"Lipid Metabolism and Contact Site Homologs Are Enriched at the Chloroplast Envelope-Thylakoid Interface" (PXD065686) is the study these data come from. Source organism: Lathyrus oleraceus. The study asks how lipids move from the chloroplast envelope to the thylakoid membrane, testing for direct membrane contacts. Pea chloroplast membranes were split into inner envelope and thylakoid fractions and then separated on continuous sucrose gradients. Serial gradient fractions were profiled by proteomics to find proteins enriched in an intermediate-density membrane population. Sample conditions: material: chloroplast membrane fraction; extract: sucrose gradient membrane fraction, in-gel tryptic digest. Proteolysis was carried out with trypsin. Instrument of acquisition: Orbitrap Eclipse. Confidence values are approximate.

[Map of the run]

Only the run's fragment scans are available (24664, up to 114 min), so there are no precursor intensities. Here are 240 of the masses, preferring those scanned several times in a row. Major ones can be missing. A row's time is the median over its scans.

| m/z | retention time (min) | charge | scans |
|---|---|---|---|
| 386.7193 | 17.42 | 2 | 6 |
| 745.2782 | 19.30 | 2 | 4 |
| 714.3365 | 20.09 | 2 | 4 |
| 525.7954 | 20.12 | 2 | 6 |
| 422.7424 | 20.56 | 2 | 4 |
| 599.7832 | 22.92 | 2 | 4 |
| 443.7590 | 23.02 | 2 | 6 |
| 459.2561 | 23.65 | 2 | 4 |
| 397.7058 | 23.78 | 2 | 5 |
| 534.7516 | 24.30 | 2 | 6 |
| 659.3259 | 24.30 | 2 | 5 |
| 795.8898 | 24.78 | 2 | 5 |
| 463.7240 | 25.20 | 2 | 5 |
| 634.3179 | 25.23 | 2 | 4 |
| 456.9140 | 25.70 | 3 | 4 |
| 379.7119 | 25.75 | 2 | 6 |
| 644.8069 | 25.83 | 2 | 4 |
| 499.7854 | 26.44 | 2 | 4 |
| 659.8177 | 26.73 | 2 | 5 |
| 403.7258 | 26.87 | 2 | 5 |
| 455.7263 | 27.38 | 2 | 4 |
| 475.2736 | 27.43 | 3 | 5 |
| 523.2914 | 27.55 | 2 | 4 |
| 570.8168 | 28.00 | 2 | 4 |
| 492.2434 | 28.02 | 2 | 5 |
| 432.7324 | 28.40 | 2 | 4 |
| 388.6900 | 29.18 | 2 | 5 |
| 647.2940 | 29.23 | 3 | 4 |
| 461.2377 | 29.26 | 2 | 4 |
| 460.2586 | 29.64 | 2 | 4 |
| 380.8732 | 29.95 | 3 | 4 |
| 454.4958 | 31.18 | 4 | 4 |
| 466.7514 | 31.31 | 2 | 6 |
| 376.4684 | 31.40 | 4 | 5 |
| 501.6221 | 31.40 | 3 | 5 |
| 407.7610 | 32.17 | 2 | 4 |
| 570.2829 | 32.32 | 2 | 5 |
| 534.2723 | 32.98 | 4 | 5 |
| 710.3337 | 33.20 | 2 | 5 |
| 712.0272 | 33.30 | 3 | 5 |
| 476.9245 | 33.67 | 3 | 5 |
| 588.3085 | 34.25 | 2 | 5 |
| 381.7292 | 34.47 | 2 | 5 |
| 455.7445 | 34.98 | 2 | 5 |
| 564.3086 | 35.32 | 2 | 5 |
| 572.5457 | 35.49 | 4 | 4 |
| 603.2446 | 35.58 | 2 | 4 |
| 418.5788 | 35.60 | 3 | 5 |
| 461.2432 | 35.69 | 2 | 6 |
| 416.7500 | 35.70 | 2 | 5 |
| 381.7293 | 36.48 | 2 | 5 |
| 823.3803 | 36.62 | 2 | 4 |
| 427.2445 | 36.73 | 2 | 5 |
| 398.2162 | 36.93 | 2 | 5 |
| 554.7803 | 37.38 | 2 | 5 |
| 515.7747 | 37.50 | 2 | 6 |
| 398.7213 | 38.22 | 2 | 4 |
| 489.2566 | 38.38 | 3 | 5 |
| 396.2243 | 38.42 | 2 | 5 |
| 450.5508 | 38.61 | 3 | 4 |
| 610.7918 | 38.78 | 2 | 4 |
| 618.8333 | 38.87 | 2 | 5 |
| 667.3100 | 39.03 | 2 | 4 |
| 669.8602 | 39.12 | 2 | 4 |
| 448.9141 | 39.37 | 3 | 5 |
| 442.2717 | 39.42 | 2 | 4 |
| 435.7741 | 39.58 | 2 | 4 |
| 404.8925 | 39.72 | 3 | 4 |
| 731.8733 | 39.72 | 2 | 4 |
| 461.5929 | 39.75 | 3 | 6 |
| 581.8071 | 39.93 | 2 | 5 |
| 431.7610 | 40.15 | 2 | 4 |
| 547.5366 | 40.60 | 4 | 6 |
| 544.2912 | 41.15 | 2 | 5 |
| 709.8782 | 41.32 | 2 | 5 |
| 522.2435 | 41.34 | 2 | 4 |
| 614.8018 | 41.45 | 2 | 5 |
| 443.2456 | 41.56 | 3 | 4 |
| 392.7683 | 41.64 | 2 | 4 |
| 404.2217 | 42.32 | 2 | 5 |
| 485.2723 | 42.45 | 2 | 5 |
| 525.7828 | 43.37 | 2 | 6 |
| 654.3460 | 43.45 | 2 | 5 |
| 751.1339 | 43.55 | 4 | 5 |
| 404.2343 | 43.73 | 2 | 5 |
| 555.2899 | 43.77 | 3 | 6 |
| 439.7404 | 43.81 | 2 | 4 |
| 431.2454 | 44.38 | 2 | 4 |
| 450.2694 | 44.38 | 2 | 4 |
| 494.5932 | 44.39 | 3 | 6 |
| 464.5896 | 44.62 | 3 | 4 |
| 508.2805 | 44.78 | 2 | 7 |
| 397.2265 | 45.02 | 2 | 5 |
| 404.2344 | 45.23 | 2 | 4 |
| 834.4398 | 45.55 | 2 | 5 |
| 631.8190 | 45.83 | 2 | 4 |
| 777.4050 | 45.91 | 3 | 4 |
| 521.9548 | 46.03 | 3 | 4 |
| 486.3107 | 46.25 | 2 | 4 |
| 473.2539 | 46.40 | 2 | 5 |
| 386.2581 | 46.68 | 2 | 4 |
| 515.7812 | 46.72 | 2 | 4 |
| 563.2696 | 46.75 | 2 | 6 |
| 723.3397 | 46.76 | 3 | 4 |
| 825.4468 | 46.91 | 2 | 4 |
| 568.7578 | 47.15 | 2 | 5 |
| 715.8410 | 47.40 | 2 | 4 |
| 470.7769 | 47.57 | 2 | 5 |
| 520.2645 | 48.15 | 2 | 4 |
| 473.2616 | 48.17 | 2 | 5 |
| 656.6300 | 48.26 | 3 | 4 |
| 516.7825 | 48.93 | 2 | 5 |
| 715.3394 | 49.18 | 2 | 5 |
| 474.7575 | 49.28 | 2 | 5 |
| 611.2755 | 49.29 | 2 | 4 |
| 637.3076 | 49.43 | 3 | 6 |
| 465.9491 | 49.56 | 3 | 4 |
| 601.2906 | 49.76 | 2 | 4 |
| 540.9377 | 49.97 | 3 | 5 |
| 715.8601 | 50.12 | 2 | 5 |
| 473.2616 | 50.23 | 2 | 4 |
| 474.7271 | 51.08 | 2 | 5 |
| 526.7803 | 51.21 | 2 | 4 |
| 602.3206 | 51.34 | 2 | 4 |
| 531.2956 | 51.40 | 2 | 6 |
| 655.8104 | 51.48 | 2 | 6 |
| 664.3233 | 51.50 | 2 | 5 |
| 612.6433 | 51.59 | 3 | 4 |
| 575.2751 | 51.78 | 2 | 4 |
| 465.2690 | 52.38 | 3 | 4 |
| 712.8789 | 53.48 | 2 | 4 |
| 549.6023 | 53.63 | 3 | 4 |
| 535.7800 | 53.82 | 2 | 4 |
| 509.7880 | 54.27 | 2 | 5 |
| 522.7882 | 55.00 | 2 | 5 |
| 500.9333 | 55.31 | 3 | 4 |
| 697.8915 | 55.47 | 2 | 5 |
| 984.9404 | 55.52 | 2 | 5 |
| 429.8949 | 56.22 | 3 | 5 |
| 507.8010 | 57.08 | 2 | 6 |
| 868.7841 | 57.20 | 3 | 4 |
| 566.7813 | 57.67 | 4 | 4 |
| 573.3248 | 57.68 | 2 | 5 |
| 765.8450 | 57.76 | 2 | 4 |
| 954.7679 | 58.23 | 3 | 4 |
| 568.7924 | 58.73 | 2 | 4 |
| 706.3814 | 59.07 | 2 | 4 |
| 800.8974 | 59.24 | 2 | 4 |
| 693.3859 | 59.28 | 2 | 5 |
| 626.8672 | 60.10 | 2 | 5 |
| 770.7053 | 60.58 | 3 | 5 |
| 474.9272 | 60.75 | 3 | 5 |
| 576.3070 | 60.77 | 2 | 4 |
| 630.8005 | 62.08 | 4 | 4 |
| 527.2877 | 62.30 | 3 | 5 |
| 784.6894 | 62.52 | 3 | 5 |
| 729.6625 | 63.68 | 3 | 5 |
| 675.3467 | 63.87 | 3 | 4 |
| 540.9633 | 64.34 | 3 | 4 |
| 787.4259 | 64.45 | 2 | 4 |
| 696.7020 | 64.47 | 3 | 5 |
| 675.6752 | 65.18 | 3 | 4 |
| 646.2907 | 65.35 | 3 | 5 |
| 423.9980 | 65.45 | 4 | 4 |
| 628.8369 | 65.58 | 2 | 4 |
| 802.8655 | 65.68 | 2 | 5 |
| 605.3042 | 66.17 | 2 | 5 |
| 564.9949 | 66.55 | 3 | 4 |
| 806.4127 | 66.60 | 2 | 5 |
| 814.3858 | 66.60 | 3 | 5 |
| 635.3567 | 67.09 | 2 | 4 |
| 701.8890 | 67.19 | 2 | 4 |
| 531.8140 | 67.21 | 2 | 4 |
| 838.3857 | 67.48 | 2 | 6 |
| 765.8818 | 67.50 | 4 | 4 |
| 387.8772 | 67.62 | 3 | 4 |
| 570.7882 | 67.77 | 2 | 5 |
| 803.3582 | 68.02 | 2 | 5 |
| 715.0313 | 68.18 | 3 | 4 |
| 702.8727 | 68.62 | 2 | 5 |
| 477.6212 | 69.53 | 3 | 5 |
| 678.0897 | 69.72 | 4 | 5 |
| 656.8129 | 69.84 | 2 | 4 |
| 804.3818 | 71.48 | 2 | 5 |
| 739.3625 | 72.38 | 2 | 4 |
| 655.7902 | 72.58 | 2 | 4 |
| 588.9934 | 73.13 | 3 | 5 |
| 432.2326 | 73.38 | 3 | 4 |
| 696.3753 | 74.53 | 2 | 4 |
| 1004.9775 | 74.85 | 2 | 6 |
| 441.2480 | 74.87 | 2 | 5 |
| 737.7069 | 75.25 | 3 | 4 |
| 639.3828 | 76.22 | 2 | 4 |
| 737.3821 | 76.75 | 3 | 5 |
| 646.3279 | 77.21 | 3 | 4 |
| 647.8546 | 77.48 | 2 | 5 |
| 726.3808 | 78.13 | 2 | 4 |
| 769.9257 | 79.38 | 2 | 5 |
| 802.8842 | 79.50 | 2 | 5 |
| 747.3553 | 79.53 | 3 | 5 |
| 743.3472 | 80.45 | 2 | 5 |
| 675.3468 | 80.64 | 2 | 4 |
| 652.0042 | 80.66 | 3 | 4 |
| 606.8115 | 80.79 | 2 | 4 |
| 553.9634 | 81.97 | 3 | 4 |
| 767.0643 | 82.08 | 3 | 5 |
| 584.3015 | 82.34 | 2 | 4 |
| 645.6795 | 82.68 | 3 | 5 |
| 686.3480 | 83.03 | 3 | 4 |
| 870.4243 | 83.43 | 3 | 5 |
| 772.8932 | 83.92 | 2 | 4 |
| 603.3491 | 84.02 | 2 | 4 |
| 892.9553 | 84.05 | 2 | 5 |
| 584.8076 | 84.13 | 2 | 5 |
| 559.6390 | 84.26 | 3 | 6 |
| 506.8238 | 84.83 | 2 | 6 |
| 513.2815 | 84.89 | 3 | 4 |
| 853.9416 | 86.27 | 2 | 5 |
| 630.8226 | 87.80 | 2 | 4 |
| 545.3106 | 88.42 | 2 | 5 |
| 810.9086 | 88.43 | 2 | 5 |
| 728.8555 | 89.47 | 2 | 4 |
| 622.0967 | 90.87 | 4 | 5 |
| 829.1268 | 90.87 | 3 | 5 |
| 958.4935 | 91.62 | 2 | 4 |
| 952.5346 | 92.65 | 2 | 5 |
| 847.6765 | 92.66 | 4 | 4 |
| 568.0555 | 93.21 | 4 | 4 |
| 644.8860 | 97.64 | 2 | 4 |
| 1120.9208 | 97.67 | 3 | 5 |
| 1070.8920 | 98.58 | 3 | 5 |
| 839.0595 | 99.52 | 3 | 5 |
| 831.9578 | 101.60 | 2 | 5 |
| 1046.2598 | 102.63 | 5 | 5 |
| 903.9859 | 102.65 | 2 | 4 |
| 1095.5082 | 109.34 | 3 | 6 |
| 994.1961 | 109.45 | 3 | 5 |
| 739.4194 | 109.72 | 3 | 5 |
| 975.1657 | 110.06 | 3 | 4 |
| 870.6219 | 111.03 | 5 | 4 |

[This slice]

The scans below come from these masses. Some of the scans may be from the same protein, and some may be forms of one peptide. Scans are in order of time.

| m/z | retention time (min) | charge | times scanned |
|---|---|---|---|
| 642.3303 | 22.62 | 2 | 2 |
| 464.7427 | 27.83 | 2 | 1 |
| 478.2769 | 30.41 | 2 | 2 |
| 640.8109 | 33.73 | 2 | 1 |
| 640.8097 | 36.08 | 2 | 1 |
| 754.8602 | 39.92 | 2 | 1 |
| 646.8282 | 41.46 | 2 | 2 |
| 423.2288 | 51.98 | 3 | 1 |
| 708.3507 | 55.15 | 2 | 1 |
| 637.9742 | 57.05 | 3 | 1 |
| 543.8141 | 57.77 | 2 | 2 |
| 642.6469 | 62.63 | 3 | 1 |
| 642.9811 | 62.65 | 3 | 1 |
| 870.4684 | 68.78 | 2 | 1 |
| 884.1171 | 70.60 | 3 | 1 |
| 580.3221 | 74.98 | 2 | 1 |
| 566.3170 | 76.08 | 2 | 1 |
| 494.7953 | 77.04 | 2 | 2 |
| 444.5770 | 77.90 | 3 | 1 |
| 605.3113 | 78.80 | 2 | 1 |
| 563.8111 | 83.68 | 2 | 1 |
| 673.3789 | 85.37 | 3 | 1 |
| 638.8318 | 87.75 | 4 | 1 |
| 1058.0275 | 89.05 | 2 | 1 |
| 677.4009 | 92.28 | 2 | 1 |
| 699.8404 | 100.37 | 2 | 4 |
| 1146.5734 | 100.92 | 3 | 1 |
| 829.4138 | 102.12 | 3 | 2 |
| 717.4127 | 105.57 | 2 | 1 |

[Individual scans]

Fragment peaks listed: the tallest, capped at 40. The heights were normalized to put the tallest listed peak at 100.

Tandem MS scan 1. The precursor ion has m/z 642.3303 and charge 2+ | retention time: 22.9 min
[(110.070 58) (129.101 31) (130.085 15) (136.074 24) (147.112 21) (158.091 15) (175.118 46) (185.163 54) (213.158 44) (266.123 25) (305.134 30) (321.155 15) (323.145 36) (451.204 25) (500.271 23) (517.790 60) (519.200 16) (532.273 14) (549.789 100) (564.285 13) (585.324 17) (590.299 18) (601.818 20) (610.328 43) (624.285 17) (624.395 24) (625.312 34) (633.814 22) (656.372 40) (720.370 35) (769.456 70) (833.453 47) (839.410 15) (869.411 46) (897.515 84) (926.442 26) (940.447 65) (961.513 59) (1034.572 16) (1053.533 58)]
Hits:
1. NAHQLAM(+15.99)EVVR (99%)
Source protein: Sulfite reductase [ferredoxin], chloroplastic (SIR, Q75NZ0)
Explained peaks:
m/z 175.118: y1
m/z 720.370: y6
m/z 833.453: y7
m/z 961.513: y8
m/z 549.789: y9(2+)
m/z 323.145: b3
m/z 451.204: b4
m/z 564.285: b5
m/z 656.372: y6-CH4SO
m/z 769.456: y7-CH4SO
m/z 897.515: y8-CH4SO
m/z 1034.572: y9-CH4SO
m/z 517.790: y9-CH4SO(2+)
m/z 305.134: b3-H2O
m/z 158.091: a2
m/z 610.328: parent-CH4SO(2+)
m/z 633.814: parent-NH3(2+)
m/z 110.070: imm(H)

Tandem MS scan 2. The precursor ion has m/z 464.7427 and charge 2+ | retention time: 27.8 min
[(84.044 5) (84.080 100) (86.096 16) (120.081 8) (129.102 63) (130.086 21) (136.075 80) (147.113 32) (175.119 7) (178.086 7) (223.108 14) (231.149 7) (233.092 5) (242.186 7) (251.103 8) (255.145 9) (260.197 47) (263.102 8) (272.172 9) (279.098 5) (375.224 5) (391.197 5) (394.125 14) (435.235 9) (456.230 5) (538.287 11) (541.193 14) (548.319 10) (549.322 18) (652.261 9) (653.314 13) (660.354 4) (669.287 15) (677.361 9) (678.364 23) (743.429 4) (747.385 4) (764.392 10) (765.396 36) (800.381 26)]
Hits:
1. KFDYDLK (99%)
Source protein: Protein root UVB sensitive 6 (KIW84_040022, A0A9D4X413)
Explained peaks:
m/z 147.113: y1
m/z 260.197: y2
m/z 375.224: y3
m/z 538.287: y4
m/z 653.314: y5
m/z 800.381: y6
m/z 391.197: b3
m/z 669.287: b5
m/z 129.102: y1-H2O
m/z 130.086: y1-NH3
m/z 242.186: y2-H2O
m/z 652.261: b5-NH3
m/z 456.230: parent-NH3(2+)
m/z 263.102: int FD
m/z 279.098: int DY
m/z 394.125: int DYD
m/z 541.193: int FDYD
m/z 84.080: imm(K-NH3)
m/z 86.096: imm(L/I)
m/z 120.081: imm(F)
m/z 136.075: imm(Y)
Further peaks fit a co-eluting peptide: YSEIYPR/2 at m/z 464.23, with y1 175.119, b2 251.103, y2 272.172, y3 435.235, y4 548.319, y5 677.361, y6 764.392

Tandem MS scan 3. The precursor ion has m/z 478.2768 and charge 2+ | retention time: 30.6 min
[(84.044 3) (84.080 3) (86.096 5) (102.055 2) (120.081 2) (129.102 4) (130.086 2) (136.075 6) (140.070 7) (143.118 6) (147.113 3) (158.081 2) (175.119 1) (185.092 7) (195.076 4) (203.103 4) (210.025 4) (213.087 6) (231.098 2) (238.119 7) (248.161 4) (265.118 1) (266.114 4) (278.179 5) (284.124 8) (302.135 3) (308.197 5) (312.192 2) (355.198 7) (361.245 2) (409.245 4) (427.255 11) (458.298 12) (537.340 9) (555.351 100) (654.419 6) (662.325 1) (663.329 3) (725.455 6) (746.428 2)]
Hits:
1. ETAVPPLTK (99%)
Source protein: HMA domain-containing protein (KIW84_012045, A0A9D5BGP6)
Explained peaks:
m/z 147.113: y1
m/z 248.161: y2
m/z 361.245: y3
m/z 458.298: y4
m/z 555.351: y5
m/z 278.179: y5(2+)
m/z 654.419: y6
m/z 725.455: y7
m/z 231.098: b2
m/z 302.135: b3
m/z 129.102: y1-H2O
m/z 130.086: y1-NH3
m/z 537.340: y5-H2O
m/z 213.087: b2-H2O
m/z 284.124: b3-H2O
m/z 102.055: a1
m/z 203.103: a2
m/z 308.197: int PPL
m/z 312.192: int PLT
m/z 409.245: int PPLT
m/z 84.044: imm(E-H2O)
m/z 84.080: imm(K-NH3)
m/z 86.096: imm(L/I)

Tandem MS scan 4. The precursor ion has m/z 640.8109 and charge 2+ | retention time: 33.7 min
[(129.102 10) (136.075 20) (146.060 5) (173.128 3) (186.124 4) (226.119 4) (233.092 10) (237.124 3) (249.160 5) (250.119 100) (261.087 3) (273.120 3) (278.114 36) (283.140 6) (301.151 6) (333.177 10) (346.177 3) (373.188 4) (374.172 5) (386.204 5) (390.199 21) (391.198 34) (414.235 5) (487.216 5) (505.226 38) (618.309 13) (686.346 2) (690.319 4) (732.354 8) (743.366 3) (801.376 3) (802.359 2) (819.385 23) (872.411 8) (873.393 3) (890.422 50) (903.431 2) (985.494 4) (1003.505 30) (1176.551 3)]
Hits:
1. NYIASNLN(+0.98)GKGE (99%)
Source protein: Sulfite reductase [ferredoxin], chloroplastic (SIR, Q75NZ0)
Explained peaks:
m/z 333.177: y3
m/z 390.199: y4
m/z 505.226: y5
m/z 618.309: y6
m/z 732.354: y7
m/z 819.385: y8
m/z 890.422: y9
m/z 1003.505: y10
m/z 278.114: b2
m/z 391.198: b3
m/z 487.216: y5-H2O
m/z 801.376: y8-H2O
m/z 802.359: y8-NH3
m/z 872.411: y9-H2O
m/z 985.494: y10-H2O
m/z 261.087: b2-NH3
m/z 373.188: b3-H2O
m/z 374.172: b3-NH3
m/z 250.119: a2
m/z 186.124: int GK
m/z 273.120: int ASN
m/z 301.151: int N(+0.98)GK
m/z 386.204: int IASN
m/z 414.235: int LN(+0.98)GK
m/z 136.075: imm(Y)

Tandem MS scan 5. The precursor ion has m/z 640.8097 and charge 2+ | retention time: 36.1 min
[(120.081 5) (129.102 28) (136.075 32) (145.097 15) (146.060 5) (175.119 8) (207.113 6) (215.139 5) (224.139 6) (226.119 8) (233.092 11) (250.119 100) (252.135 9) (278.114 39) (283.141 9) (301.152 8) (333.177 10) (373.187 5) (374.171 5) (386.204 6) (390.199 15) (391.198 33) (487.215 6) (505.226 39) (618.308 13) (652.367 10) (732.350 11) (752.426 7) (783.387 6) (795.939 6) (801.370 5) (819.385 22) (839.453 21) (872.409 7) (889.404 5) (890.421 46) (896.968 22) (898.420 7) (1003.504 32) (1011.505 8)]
Same precursor as scan 4, but 2 min later. Shared peaks include that scan's y3, y4, y5, y6, y7, y8, y9 and y10.
Hits:
1. NYIASNLN(+0.98)GKGE (99%)
Source protein: Sulfite reductase [ferredoxin], chloroplastic (SIR, Q75NZ0)
Explained peaks:
m/z 333.177: y3
m/z 390.199: y4
m/z 505.226: y5
m/z 618.308: y6
m/z 732.350: y7
m/z 819.385: y8
m/z 890.421: y9
m/z 1003.504: y10
m/z 278.114: b2
m/z 391.198: b3
m/z 487.215: y5-H2O
m/z 801.370: y8-H2O
m/z 872.409: y9-H2O
m/z 373.187: b3-H2O
m/z 374.171: b3-NH3
m/z 250.119: a2
m/z 301.152: int N(+0.98)GK
m/z 386.204: int IASN
m/z 136.075: imm(Y)

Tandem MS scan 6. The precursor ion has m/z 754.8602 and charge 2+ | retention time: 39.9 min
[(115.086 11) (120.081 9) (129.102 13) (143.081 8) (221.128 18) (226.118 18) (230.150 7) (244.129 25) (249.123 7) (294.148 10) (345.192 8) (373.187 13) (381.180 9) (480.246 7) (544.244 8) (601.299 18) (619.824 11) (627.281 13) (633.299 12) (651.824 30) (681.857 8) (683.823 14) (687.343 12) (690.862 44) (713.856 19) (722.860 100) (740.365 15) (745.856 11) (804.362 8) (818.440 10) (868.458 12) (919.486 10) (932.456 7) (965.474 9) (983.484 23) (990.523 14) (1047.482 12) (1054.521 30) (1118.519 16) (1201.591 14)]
Hits:
1. AATFADKLM(+15.99)YSM(+15.99)K (99%)
Source protein: Uncharacterized protein (KIW84_050580, A0A9D4WIW2)
Explained peaks:
m/z 294.148: y2
m/z 381.180: y3
m/z 544.244: y4
m/z 804.362: y6
m/z 932.456: y7
m/z 1047.482: y8
m/z 1118.519: y9
m/z 633.299: y10(2+)
m/z 683.823: y11(2+)
m/z 143.081: b2
m/z 244.129: b3
m/z 818.440: b8
m/z 965.474: b9
m/z 129.102: y1-H2O
m/z 230.150: y2-CH4SO
m/z 480.246: y4-CH4SO
m/z 627.281: y5-CH4SO
m/z 740.365: y6-CH4SO
m/z 868.458: y7-CH4SO
m/z 983.484: y8-CH4SO
m/z 1054.521: y9-CH4SO
m/z 1201.591: y10-CH4SO
m/z 601.299: y10-CH4SO(2+)
m/z 651.824: y11-CH4SO(2+)
m/z 226.118: b3-H2O
m/z 373.187: b4-H2O
m/z 687.343: b7-H2O
m/z 115.086: a2
m/z 722.860: parent-CH4SO(2+)
m/z 745.856: parent-H2O(2+)
m/z 120.081: imm(F)

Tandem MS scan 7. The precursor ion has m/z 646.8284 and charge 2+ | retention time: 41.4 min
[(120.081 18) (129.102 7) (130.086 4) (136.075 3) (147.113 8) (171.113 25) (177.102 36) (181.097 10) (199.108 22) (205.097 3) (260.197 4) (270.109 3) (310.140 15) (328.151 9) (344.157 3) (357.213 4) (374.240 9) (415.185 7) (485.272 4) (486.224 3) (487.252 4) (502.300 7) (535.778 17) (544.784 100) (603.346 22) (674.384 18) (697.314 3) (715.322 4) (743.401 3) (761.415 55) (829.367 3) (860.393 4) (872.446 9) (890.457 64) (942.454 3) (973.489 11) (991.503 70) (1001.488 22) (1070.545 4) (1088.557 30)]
Hits:
1. GFPTESATQNLK (99%)
Source protein: Fructokinase-like 1 (KIW84_076637, A0A9D5A3R4)
Explained peaks:
m/z 147.113: y1
m/z 260.197: y2
m/z 374.240: y3
m/z 502.300: y4
m/z 603.346: y5
m/z 674.384: y6
m/z 761.415: y7
m/z 890.457: y8
m/z 991.503: y9
m/z 1088.557: y10
m/z 544.784: y10(2+)
m/z 205.097: b2
m/z 129.102: y1-H2O
m/z 130.086: y1-NH3
m/z 357.213: y3-NH3
m/z 485.272: y4-NH3
m/z 743.401: y7-H2O
m/z 872.446: y8-H2O
m/z 973.489: y9-H2O
m/z 487.252: y9-H2O(2+)
m/z 1070.545: y10-H2O
m/z 535.778: y10-H2O(2+)
m/z 177.102: a2
m/z 171.113: int PT-CO
m/z 181.097: int PT-H2O
m/z 199.108: int PT
m/z 310.140: int PTE-H2O
m/z 328.151: int PTE
m/z 344.157: int TQN
m/z 415.185: int PTES
m/z 120.081: imm(F)

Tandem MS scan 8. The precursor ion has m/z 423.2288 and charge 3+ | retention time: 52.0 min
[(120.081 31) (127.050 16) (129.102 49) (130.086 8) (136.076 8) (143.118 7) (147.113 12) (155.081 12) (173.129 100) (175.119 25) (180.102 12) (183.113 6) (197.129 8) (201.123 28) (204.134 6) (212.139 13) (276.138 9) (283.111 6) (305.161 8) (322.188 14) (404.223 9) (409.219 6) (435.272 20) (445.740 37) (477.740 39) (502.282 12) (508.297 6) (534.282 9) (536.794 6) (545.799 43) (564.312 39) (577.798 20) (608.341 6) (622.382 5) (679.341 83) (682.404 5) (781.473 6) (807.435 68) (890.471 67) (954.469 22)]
Hits:
1. ISIM(+15.99)KDELFR (99%)
Source protein: ADP-ribosylation factor-like protein 5 (KIW84_063558, A0A9D4W9A1)
Explained peaks:
m/z 175.119: y1
m/z 322.188: y2
m/z 435.272: y3
m/z 564.312: y4
m/z 679.341: y5
m/z 807.435: y6
m/z 404.223: y6(2+)
m/z 954.469: y7
m/z 477.740: y7(2+)
m/z 534.282: y8(2+)
m/z 577.798: y9(2+)
m/z 201.123: b2
m/z 305.161: y2-NH3
m/z 890.471: y7-CH4SO
m/z 445.740: y7-CH4SO(2+)
m/z 502.282: y8-CH4SO(2+)
m/z 545.799: y9-CH4SO(2+)
m/z 183.113: b2-H2O
m/z 173.129: a2
m/z 276.138: int M(+15.99)K
m/z 120.081: imm(F)

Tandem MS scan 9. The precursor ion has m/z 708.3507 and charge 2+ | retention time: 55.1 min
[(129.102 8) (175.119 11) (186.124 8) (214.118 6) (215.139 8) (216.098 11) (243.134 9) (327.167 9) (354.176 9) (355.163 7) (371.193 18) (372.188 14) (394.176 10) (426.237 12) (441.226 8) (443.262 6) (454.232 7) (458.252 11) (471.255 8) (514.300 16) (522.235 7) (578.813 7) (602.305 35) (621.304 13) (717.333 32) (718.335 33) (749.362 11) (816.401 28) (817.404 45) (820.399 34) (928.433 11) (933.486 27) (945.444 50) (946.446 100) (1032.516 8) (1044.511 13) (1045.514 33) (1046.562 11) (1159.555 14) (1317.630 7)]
Hits:
1. VGTNVEVDGSPWR (99%)
Source protein: Translation elongation factor P/YeiP central domain-containing protein (KIW84_033927, A0A9D4Y1D4)
Explained peaks:
m/z 175.119: y1
m/z 458.252: y3
m/z 602.305: y5
m/z 717.333: y6
m/z 816.401: y7
m/z 945.444: y8
m/z 1044.511: y9
m/z 372.188: b4
m/z 471.255: b5
m/z 441.226: y3-NH3
m/z 621.304: y11-H2O(2+)
m/z 354.176: b4-H2O
m/z 355.163: b4-NH3
m/z 454.232: b5-NH3
m/z 129.102: a2
m/z 443.262: a5

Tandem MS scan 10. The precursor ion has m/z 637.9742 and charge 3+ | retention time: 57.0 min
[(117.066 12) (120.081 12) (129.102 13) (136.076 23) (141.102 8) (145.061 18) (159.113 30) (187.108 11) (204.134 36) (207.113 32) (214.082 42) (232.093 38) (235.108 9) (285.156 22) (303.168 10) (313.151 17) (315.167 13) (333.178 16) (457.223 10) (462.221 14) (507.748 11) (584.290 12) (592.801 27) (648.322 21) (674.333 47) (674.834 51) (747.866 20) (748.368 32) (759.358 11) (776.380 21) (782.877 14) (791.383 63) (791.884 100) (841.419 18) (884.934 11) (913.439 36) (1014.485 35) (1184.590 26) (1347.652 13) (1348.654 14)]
Hits:
1. SGSVSFYGLTHQSVEEGK (99%)
Source protein: Uncharacterized protein (KIW84_050580, A0A9D4WIW2)
Explained peaks:
m/z 204.134: y2
m/z 333.178: y3
m/z 462.221: y4
m/z 648.322: y6
m/z 776.380: y7
m/z 913.439: y8
m/z 457.223: y8(2+)
m/z 1014.485: y9
m/z 507.748: y9(2+)
m/z 1184.590: y11
m/z 592.801: y11(2+)
m/z 1347.652: y12
m/z 674.333: y12(2+)
m/z 747.866: y13(2+)
m/z 791.383: y14(2+)
m/z 145.061: b2
m/z 232.093: b3
m/z 129.102: y1-H2O
m/z 187.108: y2-NH3
m/z 315.167: y3-H2O
m/z 759.358: y7-NH3
m/z 584.290: y11-NH3(2+)
m/z 214.082: b3-H2O
m/z 313.151: b4-H2O
m/z 117.066: a2
m/z 207.113: int SF-CO
m/z 235.108: int SF
m/z 120.081: imm(F)
m/z 136.076: imm(Y)
m/z 674.834: y12(2+) 13C
m/z 748.368: y13(2+) 13C
m/z 791.884: y14(2+) 13C
m/z 1348.654: y12 13C

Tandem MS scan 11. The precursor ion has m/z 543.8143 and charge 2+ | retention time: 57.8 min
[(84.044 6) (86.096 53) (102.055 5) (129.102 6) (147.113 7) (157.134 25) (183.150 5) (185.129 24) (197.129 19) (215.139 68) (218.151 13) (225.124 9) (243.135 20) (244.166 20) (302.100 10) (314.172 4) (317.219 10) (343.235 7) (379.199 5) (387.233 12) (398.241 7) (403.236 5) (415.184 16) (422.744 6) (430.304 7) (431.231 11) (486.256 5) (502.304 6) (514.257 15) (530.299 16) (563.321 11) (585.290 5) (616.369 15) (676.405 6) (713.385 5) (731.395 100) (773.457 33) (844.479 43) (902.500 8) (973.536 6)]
Hits:
1. LAEPLGYVPK (99%)
Source protein: Sulfite reductase [ferredoxin], chloroplastic (SIR, Q75NZ0)
Explained peaks:
m/z 147.113: y1
m/z 244.166: y2
m/z 343.235: y3
m/z 563.321: y5
m/z 676.405: y6
m/z 773.457: y7
m/z 387.233: y7(2+)
m/z 902.500: y8
m/z 973.536: y9
m/z 185.129: b2
m/z 314.172: b3
m/z 129.102: y1-H2O
m/z 157.134: a2
m/z 431.231: int PLGY
m/z 530.299: int PLGYV
m/z 84.044: imm(E-H2O)
m/z 86.096: imm(L/I)
m/z 102.055: imm(E)

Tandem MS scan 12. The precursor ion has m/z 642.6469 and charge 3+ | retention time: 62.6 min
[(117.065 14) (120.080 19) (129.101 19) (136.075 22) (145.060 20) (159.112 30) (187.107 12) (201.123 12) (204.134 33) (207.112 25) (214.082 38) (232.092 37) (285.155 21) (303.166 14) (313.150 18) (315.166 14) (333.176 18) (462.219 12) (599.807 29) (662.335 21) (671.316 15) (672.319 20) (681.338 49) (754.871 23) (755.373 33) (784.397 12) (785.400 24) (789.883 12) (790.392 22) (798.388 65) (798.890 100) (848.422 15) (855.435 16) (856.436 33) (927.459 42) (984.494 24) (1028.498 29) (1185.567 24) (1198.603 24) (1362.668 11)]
Hits:
1. SGSVSFYGLTHQSIEEGK (99%)
Source protein: a variant or close relative of Uncharacterized protein (KIW84_050580, A0A9D4WIW2)
Explained peaks:
m/z 204.134: y2
m/z 333.176: y3
m/z 462.219: y4
m/z 662.335: y6
m/z 790.392: y7
m/z 927.459: y8
m/z 1028.498: y9
m/z 1198.603: y11
m/z 599.807: y11(2+)
m/z 681.338: y12(2+)
m/z 754.871: y13(2+)
m/z 798.388: y14(2+)
m/z 145.060: b2
m/z 232.092: b3
m/z 129.101: y1-H2O
m/z 187.107: y2-NH3
m/z 315.166: y3-H2O
m/z 214.082: b3-H2O
m/z 313.150: b4-H2O
m/z 117.065: a2
m/z 201.123: int SI
m/z 120.080: imm(F)
m/z 136.075: imm(Y)
m/z 755.373: y13(2+) 13C
m/z 798.890: y14(2+) 13C

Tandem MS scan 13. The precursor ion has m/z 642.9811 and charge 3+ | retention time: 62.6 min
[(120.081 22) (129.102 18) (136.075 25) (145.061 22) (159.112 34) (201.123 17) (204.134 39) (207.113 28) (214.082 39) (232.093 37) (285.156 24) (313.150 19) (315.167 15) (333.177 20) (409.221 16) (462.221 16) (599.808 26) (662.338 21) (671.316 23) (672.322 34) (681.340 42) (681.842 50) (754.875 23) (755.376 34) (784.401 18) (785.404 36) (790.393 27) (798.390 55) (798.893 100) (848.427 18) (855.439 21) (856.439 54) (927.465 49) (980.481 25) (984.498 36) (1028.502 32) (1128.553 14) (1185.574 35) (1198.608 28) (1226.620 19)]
Hits:
1. SGSVSFYGLTHQSIEEGK isolated at M+1 (99%)
Source protein: a variant or close relative of Uncharacterized protein (KIW84_050580, A0A9D4WIW2)
Explained peaks:
m/z 204.134: y2
m/z 333.177: y3
m/z 462.221: y4
m/z 662.338: y6
m/z 790.393: y7
m/z 1028.502: y9
m/z 1198.608: y11
m/z 599.808: y11(2+)
m/z 681.340: y12(2+)
m/z 754.875: y13(2+)
m/z 798.390: y14(2+)
m/z 145.061: b2
m/z 232.093: b3
m/z 129.102: y1-H2O
m/z 315.167: y3-H2O
m/z 214.082: b3-H2O
m/z 313.150: b4-H2O
m/z 201.123: int SI
m/z 409.221: int GLTH
m/z 120.081: imm(F)
m/z 136.075: imm(Y)
m/z 681.842: y12(2+) 13C
m/z 755.376: y13(2+) 13C
m/z 798.893: y14(2+) 13C

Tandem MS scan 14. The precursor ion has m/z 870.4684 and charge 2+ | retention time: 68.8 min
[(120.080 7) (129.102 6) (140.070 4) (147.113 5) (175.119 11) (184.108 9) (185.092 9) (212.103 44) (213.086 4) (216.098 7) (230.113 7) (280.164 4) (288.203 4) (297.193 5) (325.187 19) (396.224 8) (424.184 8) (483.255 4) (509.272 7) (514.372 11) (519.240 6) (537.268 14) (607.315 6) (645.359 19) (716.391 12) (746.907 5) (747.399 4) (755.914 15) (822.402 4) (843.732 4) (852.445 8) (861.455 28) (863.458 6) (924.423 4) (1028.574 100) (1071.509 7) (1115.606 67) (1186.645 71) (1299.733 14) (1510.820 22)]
Hits:
1. QTPNIASPSSQDILIR (99%)
Source protein: Protein root UVB sensitive 6 (KIW84_040022, A0A9D4X413)
Explained peaks:
m/z 175.119: y1
m/z 288.203: y2
m/z 514.372: y4
m/z 1028.574: y9
m/z 1115.606: y10
m/z 1186.645: y11
m/z 1299.733: y12
m/z 1510.820: y14
m/z 755.914: y14(2+)
m/z 230.113: b2
m/z 746.907: y14-H2O(2+)
m/z 747.399: y14-NH3(2+)
m/z 212.103: b2-H2O
m/z 213.086: b2-NH3
m/z 424.184: b4-NH3
m/z 537.268: b5-NH3
m/z 607.315: b6-H2O
m/z 861.455: parent-H2O(2+)
m/z 185.092: int SP
m/z 216.098: int SQ
m/z 325.187: int PNI
m/z 396.224: int PNIA
m/z 483.255: int PNIAS

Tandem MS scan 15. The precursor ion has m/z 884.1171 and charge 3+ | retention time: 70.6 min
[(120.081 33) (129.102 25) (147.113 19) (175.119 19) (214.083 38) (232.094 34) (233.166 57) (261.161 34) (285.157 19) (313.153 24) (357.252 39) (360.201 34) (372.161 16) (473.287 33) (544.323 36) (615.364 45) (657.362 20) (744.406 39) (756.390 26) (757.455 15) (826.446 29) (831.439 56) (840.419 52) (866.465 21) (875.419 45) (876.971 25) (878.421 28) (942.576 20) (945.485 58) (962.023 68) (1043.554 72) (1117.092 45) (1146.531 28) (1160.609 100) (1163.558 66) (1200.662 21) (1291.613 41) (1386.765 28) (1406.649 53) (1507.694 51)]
Relative to scan 10, this peptide measures about 738.43 Da heavier. Shared peaks include scan 10's b3. Shifted by that mass, divided by the ion's charge: that scan's y2 to 942.576 (y9 here), y4 to 1200.662 (y11 here), y6 to 1386.765 (y13 here), y8(2+) to 826.446 (y15(2+) here), y9(2+) to 876.971 (y16(2+) here).
Hits:
1. SGSVSFYGLTHQSVEEGKLESAPIK (99%)
Source protein: Uncharacterized protein (KIW84_050580, A0A9D4WIW2)
Explained peaks:
m/z 147.113: y1
m/z 357.252: y3
m/z 757.455: y7
m/z 942.576: y9
m/z 1200.662: y11
m/z 1386.765: y13
m/z 826.446: y15(2+)
m/z 876.971: y16(2+)
m/z 962.023: y18(2+)
m/z 1043.554: y19(2+)
m/z 1117.092: y20(2+)
m/z 1160.609: y21(2+)
m/z 232.094: b3
m/z 214.083: b3-H2O
m/z 313.153: b4-H2O
m/z 120.081: imm(F)

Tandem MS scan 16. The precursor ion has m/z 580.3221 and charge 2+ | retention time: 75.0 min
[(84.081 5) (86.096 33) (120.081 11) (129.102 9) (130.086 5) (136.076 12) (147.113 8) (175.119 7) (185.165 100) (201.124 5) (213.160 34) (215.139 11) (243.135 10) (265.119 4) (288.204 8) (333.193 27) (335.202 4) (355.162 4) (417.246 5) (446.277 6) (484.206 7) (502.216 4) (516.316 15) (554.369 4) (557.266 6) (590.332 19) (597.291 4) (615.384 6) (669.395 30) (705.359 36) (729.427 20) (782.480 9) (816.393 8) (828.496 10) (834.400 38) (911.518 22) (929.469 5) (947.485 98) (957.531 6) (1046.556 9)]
Hits:
1. LVLEDGSIWK (99%)
Source protein: Carbamoyl phosphate synthase small chain, chloroplastic (KIW84_052040, A0A9D4WP14)
Explained peaks:
m/z 147.113: y1
m/z 333.193: y2
m/z 446.277: y3
m/z 590.332: y5
m/z 705.359: y6
m/z 834.400: y7
m/z 947.485: y8
m/z 1046.556: y9
m/z 213.160: b2
m/z 129.102: y1-H2O
m/z 130.086: y1-NH3
m/z 816.393: y7-H2O
m/z 929.469: y8-H2O
m/z 185.165: a2
m/z 201.124: int SI
m/z 215.139: int LE-CO
m/z 243.135: int LE
m/z 84.081: imm(K-NH3)
m/z 86.096: imm(L/I)

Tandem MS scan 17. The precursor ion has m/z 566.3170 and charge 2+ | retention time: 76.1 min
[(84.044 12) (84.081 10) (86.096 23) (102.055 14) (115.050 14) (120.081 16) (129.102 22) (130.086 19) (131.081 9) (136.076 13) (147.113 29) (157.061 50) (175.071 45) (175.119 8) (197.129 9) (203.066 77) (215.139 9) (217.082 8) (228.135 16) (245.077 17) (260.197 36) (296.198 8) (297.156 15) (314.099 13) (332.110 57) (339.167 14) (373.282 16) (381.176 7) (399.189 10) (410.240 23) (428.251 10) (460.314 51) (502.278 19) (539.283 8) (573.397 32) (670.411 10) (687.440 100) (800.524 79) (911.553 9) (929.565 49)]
Hits:
1. SDELNLSILK (99%)
Source protein: Fructokinase-like 1 (KIW84_076637, A0A9D5A3R4)
Explained peaks:
m/z 147.113: y1
m/z 260.197: y2
m/z 373.282: y3
m/z 460.314: y4
m/z 573.397: y5
m/z 687.440: y6
m/z 800.524: y7
m/z 929.565: y8
m/z 203.066: b2
m/z 332.110: b3
m/z 129.102: y1-H2O
m/z 130.086: y1-NH3
m/z 670.411: y6-NH3
m/z 911.553: y8-H2O
m/z 314.099: b3-H2O
m/z 175.071: a2
m/z 217.082: int DE-CO
m/z 228.135: int LN
m/z 245.077: int DE
m/z 428.251: int LNLS
m/z 84.044: imm(E-H2O)
m/z 84.081: imm(K-NH3)
m/z 86.096: imm(L/I)
m/z 102.055: imm(E)

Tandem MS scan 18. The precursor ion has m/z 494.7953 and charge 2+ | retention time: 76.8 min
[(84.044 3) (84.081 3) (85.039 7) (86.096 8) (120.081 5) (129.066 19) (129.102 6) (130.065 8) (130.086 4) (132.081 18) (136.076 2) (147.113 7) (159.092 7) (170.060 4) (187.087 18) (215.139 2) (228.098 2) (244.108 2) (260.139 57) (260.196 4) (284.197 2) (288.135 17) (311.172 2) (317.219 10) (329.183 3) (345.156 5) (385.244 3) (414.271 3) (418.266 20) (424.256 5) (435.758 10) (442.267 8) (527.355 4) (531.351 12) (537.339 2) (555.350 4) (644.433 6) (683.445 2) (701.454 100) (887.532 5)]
Hits:
1. TWGLITGLK (99%)
Source protein: Uncharacterized protein (KIW84_050580, A0A9D4WIW2)
Explained peaks:
m/z 147.113: y1
m/z 260.196: y2
m/z 317.219: y3
m/z 418.266: y4
m/z 531.351: y5
m/z 644.433: y6
m/z 701.454: y7
m/z 887.532: y8
m/z 288.135: b2
m/z 345.156: b3
m/z 129.102: y1-H2O
m/z 130.086: y1-NH3
m/z 683.445: y7-H2O
m/z 435.758: y8-NH3(2+)
m/z 260.139: a2
m/z 215.139: int IT
m/z 244.108: int WG
m/z 284.197: int GLI
m/z 385.244: int GLIT
m/z 84.081: imm(K-NH3)
m/z 86.096: imm(L/I)
m/z 159.092: imm(W)

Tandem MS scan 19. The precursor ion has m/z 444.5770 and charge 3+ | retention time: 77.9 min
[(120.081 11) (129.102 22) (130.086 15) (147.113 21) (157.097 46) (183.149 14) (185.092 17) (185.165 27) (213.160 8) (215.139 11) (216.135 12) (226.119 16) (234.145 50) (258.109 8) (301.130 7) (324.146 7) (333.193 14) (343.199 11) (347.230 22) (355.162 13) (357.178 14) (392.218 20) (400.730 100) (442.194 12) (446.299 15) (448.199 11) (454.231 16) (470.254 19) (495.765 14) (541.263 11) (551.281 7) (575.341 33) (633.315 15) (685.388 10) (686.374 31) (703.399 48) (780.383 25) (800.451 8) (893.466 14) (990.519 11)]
Hits:
1. VLEPLFYHWK (99%)
Source protein: Sulfite reductase [ferredoxin], chloroplastic (SIR, Q75NZ0)
Explained peaks:
m/z 147.113: y1
m/z 333.193: y2
m/z 470.254: y3
m/z 633.315: y4
m/z 780.383: y5
m/z 893.466: y6
m/z 990.519: y7
m/z 495.765: y7(2+)
m/z 213.160: b2
m/z 129.102: y1-H2O
m/z 130.086: y1-NH3
m/z 551.281: y8-H2O(2+)
m/z 185.165: a2
m/z 448.199: int FYH
m/z 120.081: imm(F)

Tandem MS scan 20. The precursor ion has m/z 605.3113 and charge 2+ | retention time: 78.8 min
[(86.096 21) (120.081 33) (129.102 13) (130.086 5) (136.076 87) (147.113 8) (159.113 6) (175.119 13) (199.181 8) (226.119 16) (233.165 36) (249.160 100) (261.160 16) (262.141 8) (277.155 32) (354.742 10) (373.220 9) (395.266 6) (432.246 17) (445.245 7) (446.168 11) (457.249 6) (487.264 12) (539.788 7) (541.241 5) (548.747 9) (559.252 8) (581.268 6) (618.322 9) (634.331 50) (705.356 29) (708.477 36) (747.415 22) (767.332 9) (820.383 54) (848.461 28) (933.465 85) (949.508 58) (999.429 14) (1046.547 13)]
Hits:
1. YLIDSWGIDK (99%)
Source protein: Sulfite reductase [ferredoxin], chloroplastic (SIR, Q75NZ0)
Explained peaks:
m/z 147.113: y1
m/z 262.141: y2
m/z 432.246: y4
m/z 618.322: y5
m/z 705.356: y6
m/z 820.383: y7
m/z 933.465: y8
m/z 1046.547: y9
m/z 277.155: b2
m/z 129.102: y1-H2O
m/z 130.086: y1-NH3
m/z 249.160: a2
m/z 446.168: int DSWG
m/z 86.096: imm(L/I)
m/z 136.076: imm(Y)
Further peaks fit a co-eluting peptide: LFTTIFNPTR/2 at m/z 605.34, with y1 175.119, b2 261.160, y3 373.220, y4 487.264, y5 634.331, y6 747.415, y7 848.461, y8 949.508

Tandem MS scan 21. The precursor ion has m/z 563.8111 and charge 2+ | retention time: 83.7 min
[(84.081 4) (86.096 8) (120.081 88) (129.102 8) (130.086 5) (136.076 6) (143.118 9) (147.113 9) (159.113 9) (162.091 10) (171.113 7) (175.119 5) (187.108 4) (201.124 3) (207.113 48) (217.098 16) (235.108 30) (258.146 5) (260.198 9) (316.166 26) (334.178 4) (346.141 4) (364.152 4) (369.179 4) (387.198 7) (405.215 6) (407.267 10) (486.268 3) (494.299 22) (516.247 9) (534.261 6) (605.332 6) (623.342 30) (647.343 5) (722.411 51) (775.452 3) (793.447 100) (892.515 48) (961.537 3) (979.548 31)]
Hits:
1. FSVAVESFLK (99%)
Source protein: Protein root UVB sensitive 6 (KIW84_040022, A0A9D4X413)
Explained peaks:
m/z 147.113: y1
m/z 260.198: y2
m/z 407.267: y3
m/z 494.299: y4
m/z 623.342: y5
m/z 722.411: y6
m/z 793.447: y7
m/z 892.515: y8
m/z 979.548: y9
m/z 235.108: b2
m/z 334.178: b3
m/z 405.215: b4
m/z 129.102: y1-H2O
m/z 130.086: y1-NH3
m/z 605.332: y5-H2O
m/z 961.537: y9-H2O
m/z 217.098: b2-H2O
m/z 316.166: b3-H2O
m/z 486.268: b5-H2O
m/z 207.113: a2
m/z 143.118: int VA-CO
m/z 159.113: int SV-CO
m/z 171.113: int VA
m/z 187.108: int SV
m/z 258.146: int SVA
m/z 346.141: int ESF-H2O
m/z 364.152: int ESF
m/z 84.081: imm(K-NH3)
m/z 86.096: imm(L/I)
m/z 120.081: imm(F)

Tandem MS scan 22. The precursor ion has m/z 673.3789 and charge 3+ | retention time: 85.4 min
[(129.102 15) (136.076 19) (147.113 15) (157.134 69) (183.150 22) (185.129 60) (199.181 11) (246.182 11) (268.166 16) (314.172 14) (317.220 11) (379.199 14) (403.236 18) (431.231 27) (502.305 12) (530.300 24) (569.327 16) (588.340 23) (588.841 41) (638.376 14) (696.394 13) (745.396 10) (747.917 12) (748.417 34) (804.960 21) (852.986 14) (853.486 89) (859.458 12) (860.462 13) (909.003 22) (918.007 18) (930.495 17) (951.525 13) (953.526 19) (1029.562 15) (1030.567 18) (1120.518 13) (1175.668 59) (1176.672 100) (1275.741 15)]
Compared with scan 11, the neutral mass is about 931.50 Da heavier. The peaks in common include that scan's b2, b3 and y1. Moved by the same mass, divided by the ion's charge: scan 11's y2 to 1175.668 (y10 here), y7(2+) to 852.986 (y15(2+) here).
Hits:
1. LAEPLGYVPKEDILYAVK (90%)
Source protein: Sulfite reductase [ferredoxin], chloroplastic (SIR, Q75NZ0)
Explained peaks:
m/z 147.113: y1
m/z 246.182: y2
m/z 317.220: y3
m/z 1175.668: y10
m/z 588.340: y10(2+)
m/z 747.917: y13(2+)
m/z 852.986: y15(2+)
m/z 185.129: b2
m/z 314.172: b3
m/z 129.102: y1-H2O
m/z 157.134: a2
m/z 268.166: int PLG
m/z 431.231: int PLGY
m/z 530.300: int PLGYV
m/z 696.394: int PKEDIL
m/z 136.076: imm(Y)

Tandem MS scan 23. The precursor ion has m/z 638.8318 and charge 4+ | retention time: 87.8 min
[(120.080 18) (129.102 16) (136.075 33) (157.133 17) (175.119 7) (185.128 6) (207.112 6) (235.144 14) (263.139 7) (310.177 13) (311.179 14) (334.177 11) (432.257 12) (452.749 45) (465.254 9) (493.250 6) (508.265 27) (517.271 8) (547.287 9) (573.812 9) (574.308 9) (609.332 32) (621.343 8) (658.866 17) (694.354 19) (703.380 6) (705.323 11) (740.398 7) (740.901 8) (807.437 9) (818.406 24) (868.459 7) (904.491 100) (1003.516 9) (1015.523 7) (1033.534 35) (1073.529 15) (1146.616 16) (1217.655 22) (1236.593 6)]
Hits:
1. IKDAFQDPSAYVAIEPLFDKER (99%)
Source protein: Protein root UVB sensitive 6 (KIW84_040022, A0A9D4X413)
Explained peaks:
m/z 175.119: y1
m/z 432.257: y3
m/z 547.287: y4
m/z 694.354: y5
m/z 807.437: y6
m/z 904.491: y7
m/z 452.749: y7(2+)
m/z 1033.534: y8
m/z 517.271: y8(2+)
m/z 1146.616: y9
m/z 573.812: y9(2+)
m/z 1217.655: y10
m/z 609.332: y10(2+)
m/z 658.866: y11(2+)
m/z 740.398: y12(2+)
m/z 703.380: b6
m/z 818.406: b7
m/z 1073.529: b10
m/z 1236.593: b11
m/z 1003.516: b18(2+)
m/z 1015.523: y8-H2O
m/z 508.265: y8-H2O(2+)
m/z 157.133: int AI-CO
m/z 185.128: int AI
m/z 235.144: int YV-CO
m/z 263.139: int YV
m/z 334.177: int AYV
m/z 120.080: imm(F)
m/z 136.075: imm(Y)
m/z 574.308: y9(2+) 13C
m/z 740.901: y12(2+) 13C

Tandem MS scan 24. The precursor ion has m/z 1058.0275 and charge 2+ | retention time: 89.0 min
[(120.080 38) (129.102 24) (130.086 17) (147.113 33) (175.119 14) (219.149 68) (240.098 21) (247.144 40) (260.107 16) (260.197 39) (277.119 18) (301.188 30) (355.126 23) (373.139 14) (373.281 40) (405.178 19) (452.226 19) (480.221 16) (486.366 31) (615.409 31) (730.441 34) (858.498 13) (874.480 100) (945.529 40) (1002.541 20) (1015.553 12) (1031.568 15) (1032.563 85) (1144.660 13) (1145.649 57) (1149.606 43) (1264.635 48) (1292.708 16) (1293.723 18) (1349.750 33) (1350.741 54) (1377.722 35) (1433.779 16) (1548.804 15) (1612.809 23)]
Hits: no peptide assigned
Some peaks fit a peptide that may have been co-isolated: VFEQDM(+15.99)GFLSSQNEILLK/2 at m/z 1057.53, with y1 147.113, b2 247.144, y2 260.197, y3 373.281, y4 486.366, y5 615.409, y9 1031.568, y10 1144.660

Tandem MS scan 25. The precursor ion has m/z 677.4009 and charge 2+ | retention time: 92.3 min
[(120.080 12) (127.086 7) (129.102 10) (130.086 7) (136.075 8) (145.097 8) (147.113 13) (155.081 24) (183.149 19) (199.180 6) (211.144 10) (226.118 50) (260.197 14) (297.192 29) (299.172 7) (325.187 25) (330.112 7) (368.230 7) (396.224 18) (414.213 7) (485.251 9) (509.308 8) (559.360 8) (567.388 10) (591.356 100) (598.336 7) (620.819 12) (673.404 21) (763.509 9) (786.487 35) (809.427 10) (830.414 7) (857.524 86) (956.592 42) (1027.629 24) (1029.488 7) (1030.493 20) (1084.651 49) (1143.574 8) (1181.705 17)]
Hits:
1. ATPGAVAINWILK (99%)
Source protein: Protein root UVB sensitive 6 (KIW84_040022, A0A9D4X413)
Explained peaks:
m/z 147.113: y1
m/z 260.197: y2
m/z 559.360: y4
m/z 673.404: y5
m/z 786.487: y6
m/z 857.524: y7
m/z 956.592: y8
m/z 1027.629: y9
m/z 1084.651: y10
m/z 1181.705: y11
m/z 591.356: y11(2+)
m/z 129.102: y1-H2O
m/z 130.086: y1-NH3
m/z 155.081: b2-H2O
m/z 145.097: a2
m/z 226.118: int PGA
m/z 299.172: int AIN
m/z 325.187: int PGAV
m/z 396.224: int PGAVA
m/z 414.213: int INW
m/z 485.251: int AINW
m/z 509.308: int PGAVAI

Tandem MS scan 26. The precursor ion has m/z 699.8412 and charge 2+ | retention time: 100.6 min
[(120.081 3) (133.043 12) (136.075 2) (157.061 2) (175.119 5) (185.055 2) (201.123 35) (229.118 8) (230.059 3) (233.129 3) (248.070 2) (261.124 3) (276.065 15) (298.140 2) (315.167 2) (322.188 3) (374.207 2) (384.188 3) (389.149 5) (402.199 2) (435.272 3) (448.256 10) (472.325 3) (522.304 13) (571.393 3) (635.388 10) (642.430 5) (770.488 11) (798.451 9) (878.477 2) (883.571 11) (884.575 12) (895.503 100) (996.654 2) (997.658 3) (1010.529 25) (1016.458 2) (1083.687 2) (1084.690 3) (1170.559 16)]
Hits:
1. DLC(+57.02)DPYLSLFR (99%)
Source protein: Uncharacterized protein (KIW84_076842, A0A9D4VZA9)
Explained peaks:
m/z 175.119: y1
m/z 322.188: y2
m/z 435.272: y3
m/z 522.304: y4
m/z 635.388: y5
m/z 798.451: y6
m/z 895.503: y7
m/z 448.256: y7(2+)
m/z 1010.529: y8
m/z 1170.559: y9
m/z 229.118: b2
m/z 389.149: b3
m/z 878.477: y7-NH3
m/z 201.123: a2
m/z 233.129: int PY-CO
m/z 248.070: int C(+57.02)D-CO
m/z 261.124: int PY
m/z 276.065: int C(+57.02)D
m/z 374.207: int PYL
m/z 120.081: imm(F)
m/z 133.043: imm(C(cam))
m/z 136.075: imm(Y)
Further peaks fit a co-eluting peptide: LSNSLIQAVALLR/2 at m/z 699.43, with b3 315.167, b4 402.199, y4 472.325, y5 571.393, y6 642.430, y7 770.488, y8 883.571, y9 996.654, y10 1083.687

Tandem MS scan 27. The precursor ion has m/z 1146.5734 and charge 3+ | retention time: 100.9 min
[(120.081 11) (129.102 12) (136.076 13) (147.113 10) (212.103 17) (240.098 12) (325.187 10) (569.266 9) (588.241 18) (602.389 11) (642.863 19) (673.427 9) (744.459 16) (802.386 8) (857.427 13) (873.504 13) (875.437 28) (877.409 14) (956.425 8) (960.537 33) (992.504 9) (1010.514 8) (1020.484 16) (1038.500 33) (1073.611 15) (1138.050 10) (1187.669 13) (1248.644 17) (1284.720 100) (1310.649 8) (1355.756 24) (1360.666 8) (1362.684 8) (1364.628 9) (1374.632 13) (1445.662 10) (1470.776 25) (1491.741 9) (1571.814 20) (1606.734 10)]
Hits:
1. EQSNFIRYPLNEDM(+15.99)LTDAPNLSEAATQLIK (99%)
Source protein: Sulfite reductase [ferredoxin], chloroplastic (SIR, Q75NZ0)
Explained peaks:
m/z 147.113: y1
m/z 602.389: y5
m/z 673.427: y6
m/z 744.459: y7
m/z 873.504: y8
m/z 960.537: y9
m/z 1073.611: y10
m/z 1187.669: y11
m/z 1284.720: y12
m/z 642.863: y12(2+)
m/z 1355.756: y13
m/z 1470.776: y14
m/z 1571.814: y15
m/z 875.437: b7
m/z 1038.500: b8
m/z 1248.644: b10
m/z 1362.684: b11
m/z 1491.741: b12
m/z 1606.734: b13
m/z 877.409: b14(2+)
m/z 129.102: y1-H2O
m/z 240.098: b2-H2O
m/z 588.241: b5-H2O
m/z 857.427: b7-H2O
m/z 1020.484: b8-H2O
m/z 1374.632: b24-NH3(2+)
m/z 1010.514: a8
m/z 212.103: int PN
m/z 325.187: int PLN
m/z 120.081: imm(F)
m/z 136.076: imm(Y)

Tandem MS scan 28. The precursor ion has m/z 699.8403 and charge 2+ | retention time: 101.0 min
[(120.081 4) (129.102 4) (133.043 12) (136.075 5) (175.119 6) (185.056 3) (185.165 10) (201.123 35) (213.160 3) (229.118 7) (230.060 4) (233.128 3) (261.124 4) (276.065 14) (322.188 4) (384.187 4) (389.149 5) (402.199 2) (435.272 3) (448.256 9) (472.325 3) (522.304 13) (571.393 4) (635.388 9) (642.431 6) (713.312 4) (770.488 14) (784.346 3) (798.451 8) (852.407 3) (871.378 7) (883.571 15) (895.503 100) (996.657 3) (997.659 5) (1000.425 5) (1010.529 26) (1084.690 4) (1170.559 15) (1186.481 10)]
The same precursor as scan 26 and at about the same time. The peaks in common include scan 26's y3, y4, y5, y6, y7, y7(2+), y8 and y9.
Hits:
1. DLC(+57.02)DPYLSLFR (99%)
Source protein: Uncharacterized protein (KIW84_076842, A0A9D4VZA9)
Explained peaks:
m/z 175.119: y1
m/z 322.188: y2
m/z 435.272: y3
m/z 522.304: y4
m/z 635.388: y5
m/z 798.451: y6
m/z 895.503: y7
m/z 448.256: y7(2+)
m/z 1010.529: y8
m/z 1170.559: y9
m/z 229.118: b2
m/z 389.149: b3
m/z 201.123: a2
m/z 233.128: int PY-CO
m/z 261.124: int PY
m/z 276.065: int C(+57.02)D
m/z 120.081: imm(F)
m/z 133.043: imm(C(cam))
m/z 136.075: imm(Y)
Further peaks fit a co-eluting peptide: LSNSLIQAVALLR/2 at m/z 699.43, with b4 402.199, y4 472.325, y5 571.393, y6 642.431, y7 770.488, y8 883.571, y9 996.657

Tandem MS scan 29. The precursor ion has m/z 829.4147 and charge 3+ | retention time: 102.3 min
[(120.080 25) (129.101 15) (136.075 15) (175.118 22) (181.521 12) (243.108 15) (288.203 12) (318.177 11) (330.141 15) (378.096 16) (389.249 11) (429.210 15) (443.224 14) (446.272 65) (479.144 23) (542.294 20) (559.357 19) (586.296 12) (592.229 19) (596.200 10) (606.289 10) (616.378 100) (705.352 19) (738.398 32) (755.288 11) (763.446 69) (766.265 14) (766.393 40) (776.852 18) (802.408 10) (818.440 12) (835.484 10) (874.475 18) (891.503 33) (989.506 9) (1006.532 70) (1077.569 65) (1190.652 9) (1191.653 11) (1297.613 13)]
Hits:
1. VSNQLYLTM(+15.99)DDLADQFGIGTLR (99%)
Source protein: Sulfite reductase [ferredoxin], chloroplastic (SIR, Q75NZ0)
Explained peaks:
m/z 175.118: y1
m/z 288.203: y2
m/z 389.249: y3
m/z 446.272: y4
m/z 559.357: y5
m/z 616.378: y6
m/z 763.446: y7
m/z 891.503: y8
m/z 1006.532: y9
m/z 1077.569: y10
m/z 1190.652: y11
m/z 429.210: b4
m/z 542.294: b5
m/z 705.352: b6
m/z 818.440: b7
m/z 874.475: y8-NH3
m/z 989.506: y9-NH3
m/z 243.108: int NQ
m/z 330.141: int SNQ
m/z 378.096: int M(+15.99)DD
m/z 443.224: int SNQL
m/z 479.144: int TM(+15.99)DD
m/z 120.080: imm(F)
m/z 136.075: imm(Y)
m/z 1191.653: y11 13C

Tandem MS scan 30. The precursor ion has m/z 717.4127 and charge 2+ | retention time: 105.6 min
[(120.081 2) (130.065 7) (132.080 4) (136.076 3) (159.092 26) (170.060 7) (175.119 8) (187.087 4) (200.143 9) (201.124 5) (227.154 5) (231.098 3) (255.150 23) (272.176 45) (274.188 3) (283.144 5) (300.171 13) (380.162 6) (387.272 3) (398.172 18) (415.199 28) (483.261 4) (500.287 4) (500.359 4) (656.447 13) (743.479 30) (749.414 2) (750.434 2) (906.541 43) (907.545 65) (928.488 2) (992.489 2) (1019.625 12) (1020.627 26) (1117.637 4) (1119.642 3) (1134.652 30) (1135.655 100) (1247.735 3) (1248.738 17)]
Hits:
1. WLDIYSGVLLVR (99%)
Source protein: Uncharacterized protein (KIW84_076842, A0A9D4VZA9)
Explained peaks:
m/z 175.119: y1
m/z 274.188: y2
m/z 387.272: y3
m/z 500.359: y4
m/z 656.447: y6
m/z 743.479: y7
m/z 906.541: y8
m/z 1019.625: y9
m/z 1134.652: y10
m/z 1247.735: y11
m/z 300.171: b2
m/z 415.199: b3
m/z 1117.637: y10-NH3
m/z 272.176: a2
m/z 136.076: imm(Y)
m/z 159.092: imm(W)

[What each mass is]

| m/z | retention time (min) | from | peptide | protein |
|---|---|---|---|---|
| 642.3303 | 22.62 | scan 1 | NAHQLAM(+15.99)EVVR | SIR |
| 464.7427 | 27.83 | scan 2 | KFDYDLK | Protein root UVB sensitive 6 (A0A9D4X413) |
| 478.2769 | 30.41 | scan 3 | ETAVPPLTK | HMA domain-containing protein (A0A9D5BGP6) |
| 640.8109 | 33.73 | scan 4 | NYIASNLN(+0.98)GKGE | SIR |
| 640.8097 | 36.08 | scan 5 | NYIASNLN(+0.98)GKGE | SIR |
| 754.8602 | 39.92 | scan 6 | AATFADKLM(+15.99)YSM(+15.99)K | Uncharacterized protein (A0A9D4WIW2) |
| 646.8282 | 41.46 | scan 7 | GFPTESATQNLK | Fructokinase-like 1 (A0A9D5A3R4) |
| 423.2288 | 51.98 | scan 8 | ISIM(+15.99)KDELFR | ADP-ribosylation factor-like protein 5 (A0A9D4W9A1) |
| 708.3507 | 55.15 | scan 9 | VGTNVEVDGSPWR | Translation elongation factor P/YeiP central domain-containing protein (A0A9D4Y1D4) |
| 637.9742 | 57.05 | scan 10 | SGSVSFYGLTHQSVEEGK | Uncharacterized protein (A0A9D4WIW2) |
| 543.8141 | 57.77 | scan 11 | LAEPLGYVPK | SIR |
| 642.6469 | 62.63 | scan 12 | SGSVSFYGLTHQSIEEGK | a variant or close relative of Uncharacterized protein (A0A9D4WIW2) |
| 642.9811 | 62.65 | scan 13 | SGSVSFYGLTHQSIEEGK isolated at M+1 | a variant or close relative of Uncharacterized protein (A0A9D4WIW2) |
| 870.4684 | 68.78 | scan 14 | QTPNIASPSSQDILIR | Protein root UVB sensitive 6 (A0A9D4X413) |
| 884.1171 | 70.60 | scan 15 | SGSVSFYGLTHQSVEEGKLESAPIK | Uncharacterized protein (A0A9D4WIW2) |
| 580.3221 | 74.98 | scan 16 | LVLEDGSIWK | Carbamoyl phosphate synthase small chain, chloroplastic (A0A9D4WP14) |
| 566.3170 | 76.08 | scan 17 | SDELNLSILK | Fructokinase-like 1 (A0A9D5A3R4) |
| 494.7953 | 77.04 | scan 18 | TWGLITGLK | Uncharacterized protein (A0A9D4WIW2) |
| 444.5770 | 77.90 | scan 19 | VLEPLFYHWK | SIR |
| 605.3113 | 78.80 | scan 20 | YLIDSWGIDK | SIR |
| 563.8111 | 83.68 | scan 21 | FSVAVESFLK | Protein root UVB sensitive 6 (A0A9D4X413) |
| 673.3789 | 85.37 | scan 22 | LAEPLGYVPKEDILYAVK | SIR |
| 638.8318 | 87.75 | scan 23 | IKDAFQDPSAYVAIEPLFDKER | Protein root UVB sensitive 6 (A0A9D4X413) |
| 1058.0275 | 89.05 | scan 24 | unassigned | - |
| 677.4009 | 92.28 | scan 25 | ATPGAVAINWILK | Protein root UVB sensitive 6 (A0A9D4X413) |
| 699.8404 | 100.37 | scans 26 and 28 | DLC(+57.02)DPYLSLFR | Uncharacterized protein (A0A9D4VZA9) |
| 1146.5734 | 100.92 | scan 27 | EQSNFIRYPLNEDM(+15.99)LTDAPNLSEAATQLIK | SIR |
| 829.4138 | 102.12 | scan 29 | VSNQLYLTM(+15.99)DDLADQFGIGTLR | SIR |
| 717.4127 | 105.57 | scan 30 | WLDIYSGVLLVR | Uncharacterized protein (A0A9D4VZA9) |

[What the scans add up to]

- Scans 1, 4, 5, 11, 19, 20, 22, 27 and 29: 8 peptides of Sulfite reductase [ferredoxin], chloroplastic (SIR, Q75NZ0). These scans cover residues 74-103, 134-155, 333-350, 372-381, 592-601 and 663-685 of its 685 residues.
- Scans 2, 14, 21, 23 and 25: 5 peptides of Protein root UVB sensitive 6 (KIW84_040022, A0A9D4X413). These scans cover residues 13-28, 162-174, 191-197, 323-332 and 364-385 of its 509 residues.
- Scans 6, 10, 12, 13, 15 and 18: 5 peptides of Uncharacterized protein (KIW84_050580, A0A9D4WIW2) or of its close relatives.
- Scans 7 and 17: 2 peptides of Fructokinase-like 1 (KIW84_076637, A0A9D5A3R4). These scans cover residues 224-233 and 444-455 of its 464 residues.
- Scans 26, 28 and 30: 2 peptides of Uncharacterized protein (KIW84_076842, A0A9D4VZA9). These scans cover residues 143-154 and 175-185 of its 217 residues.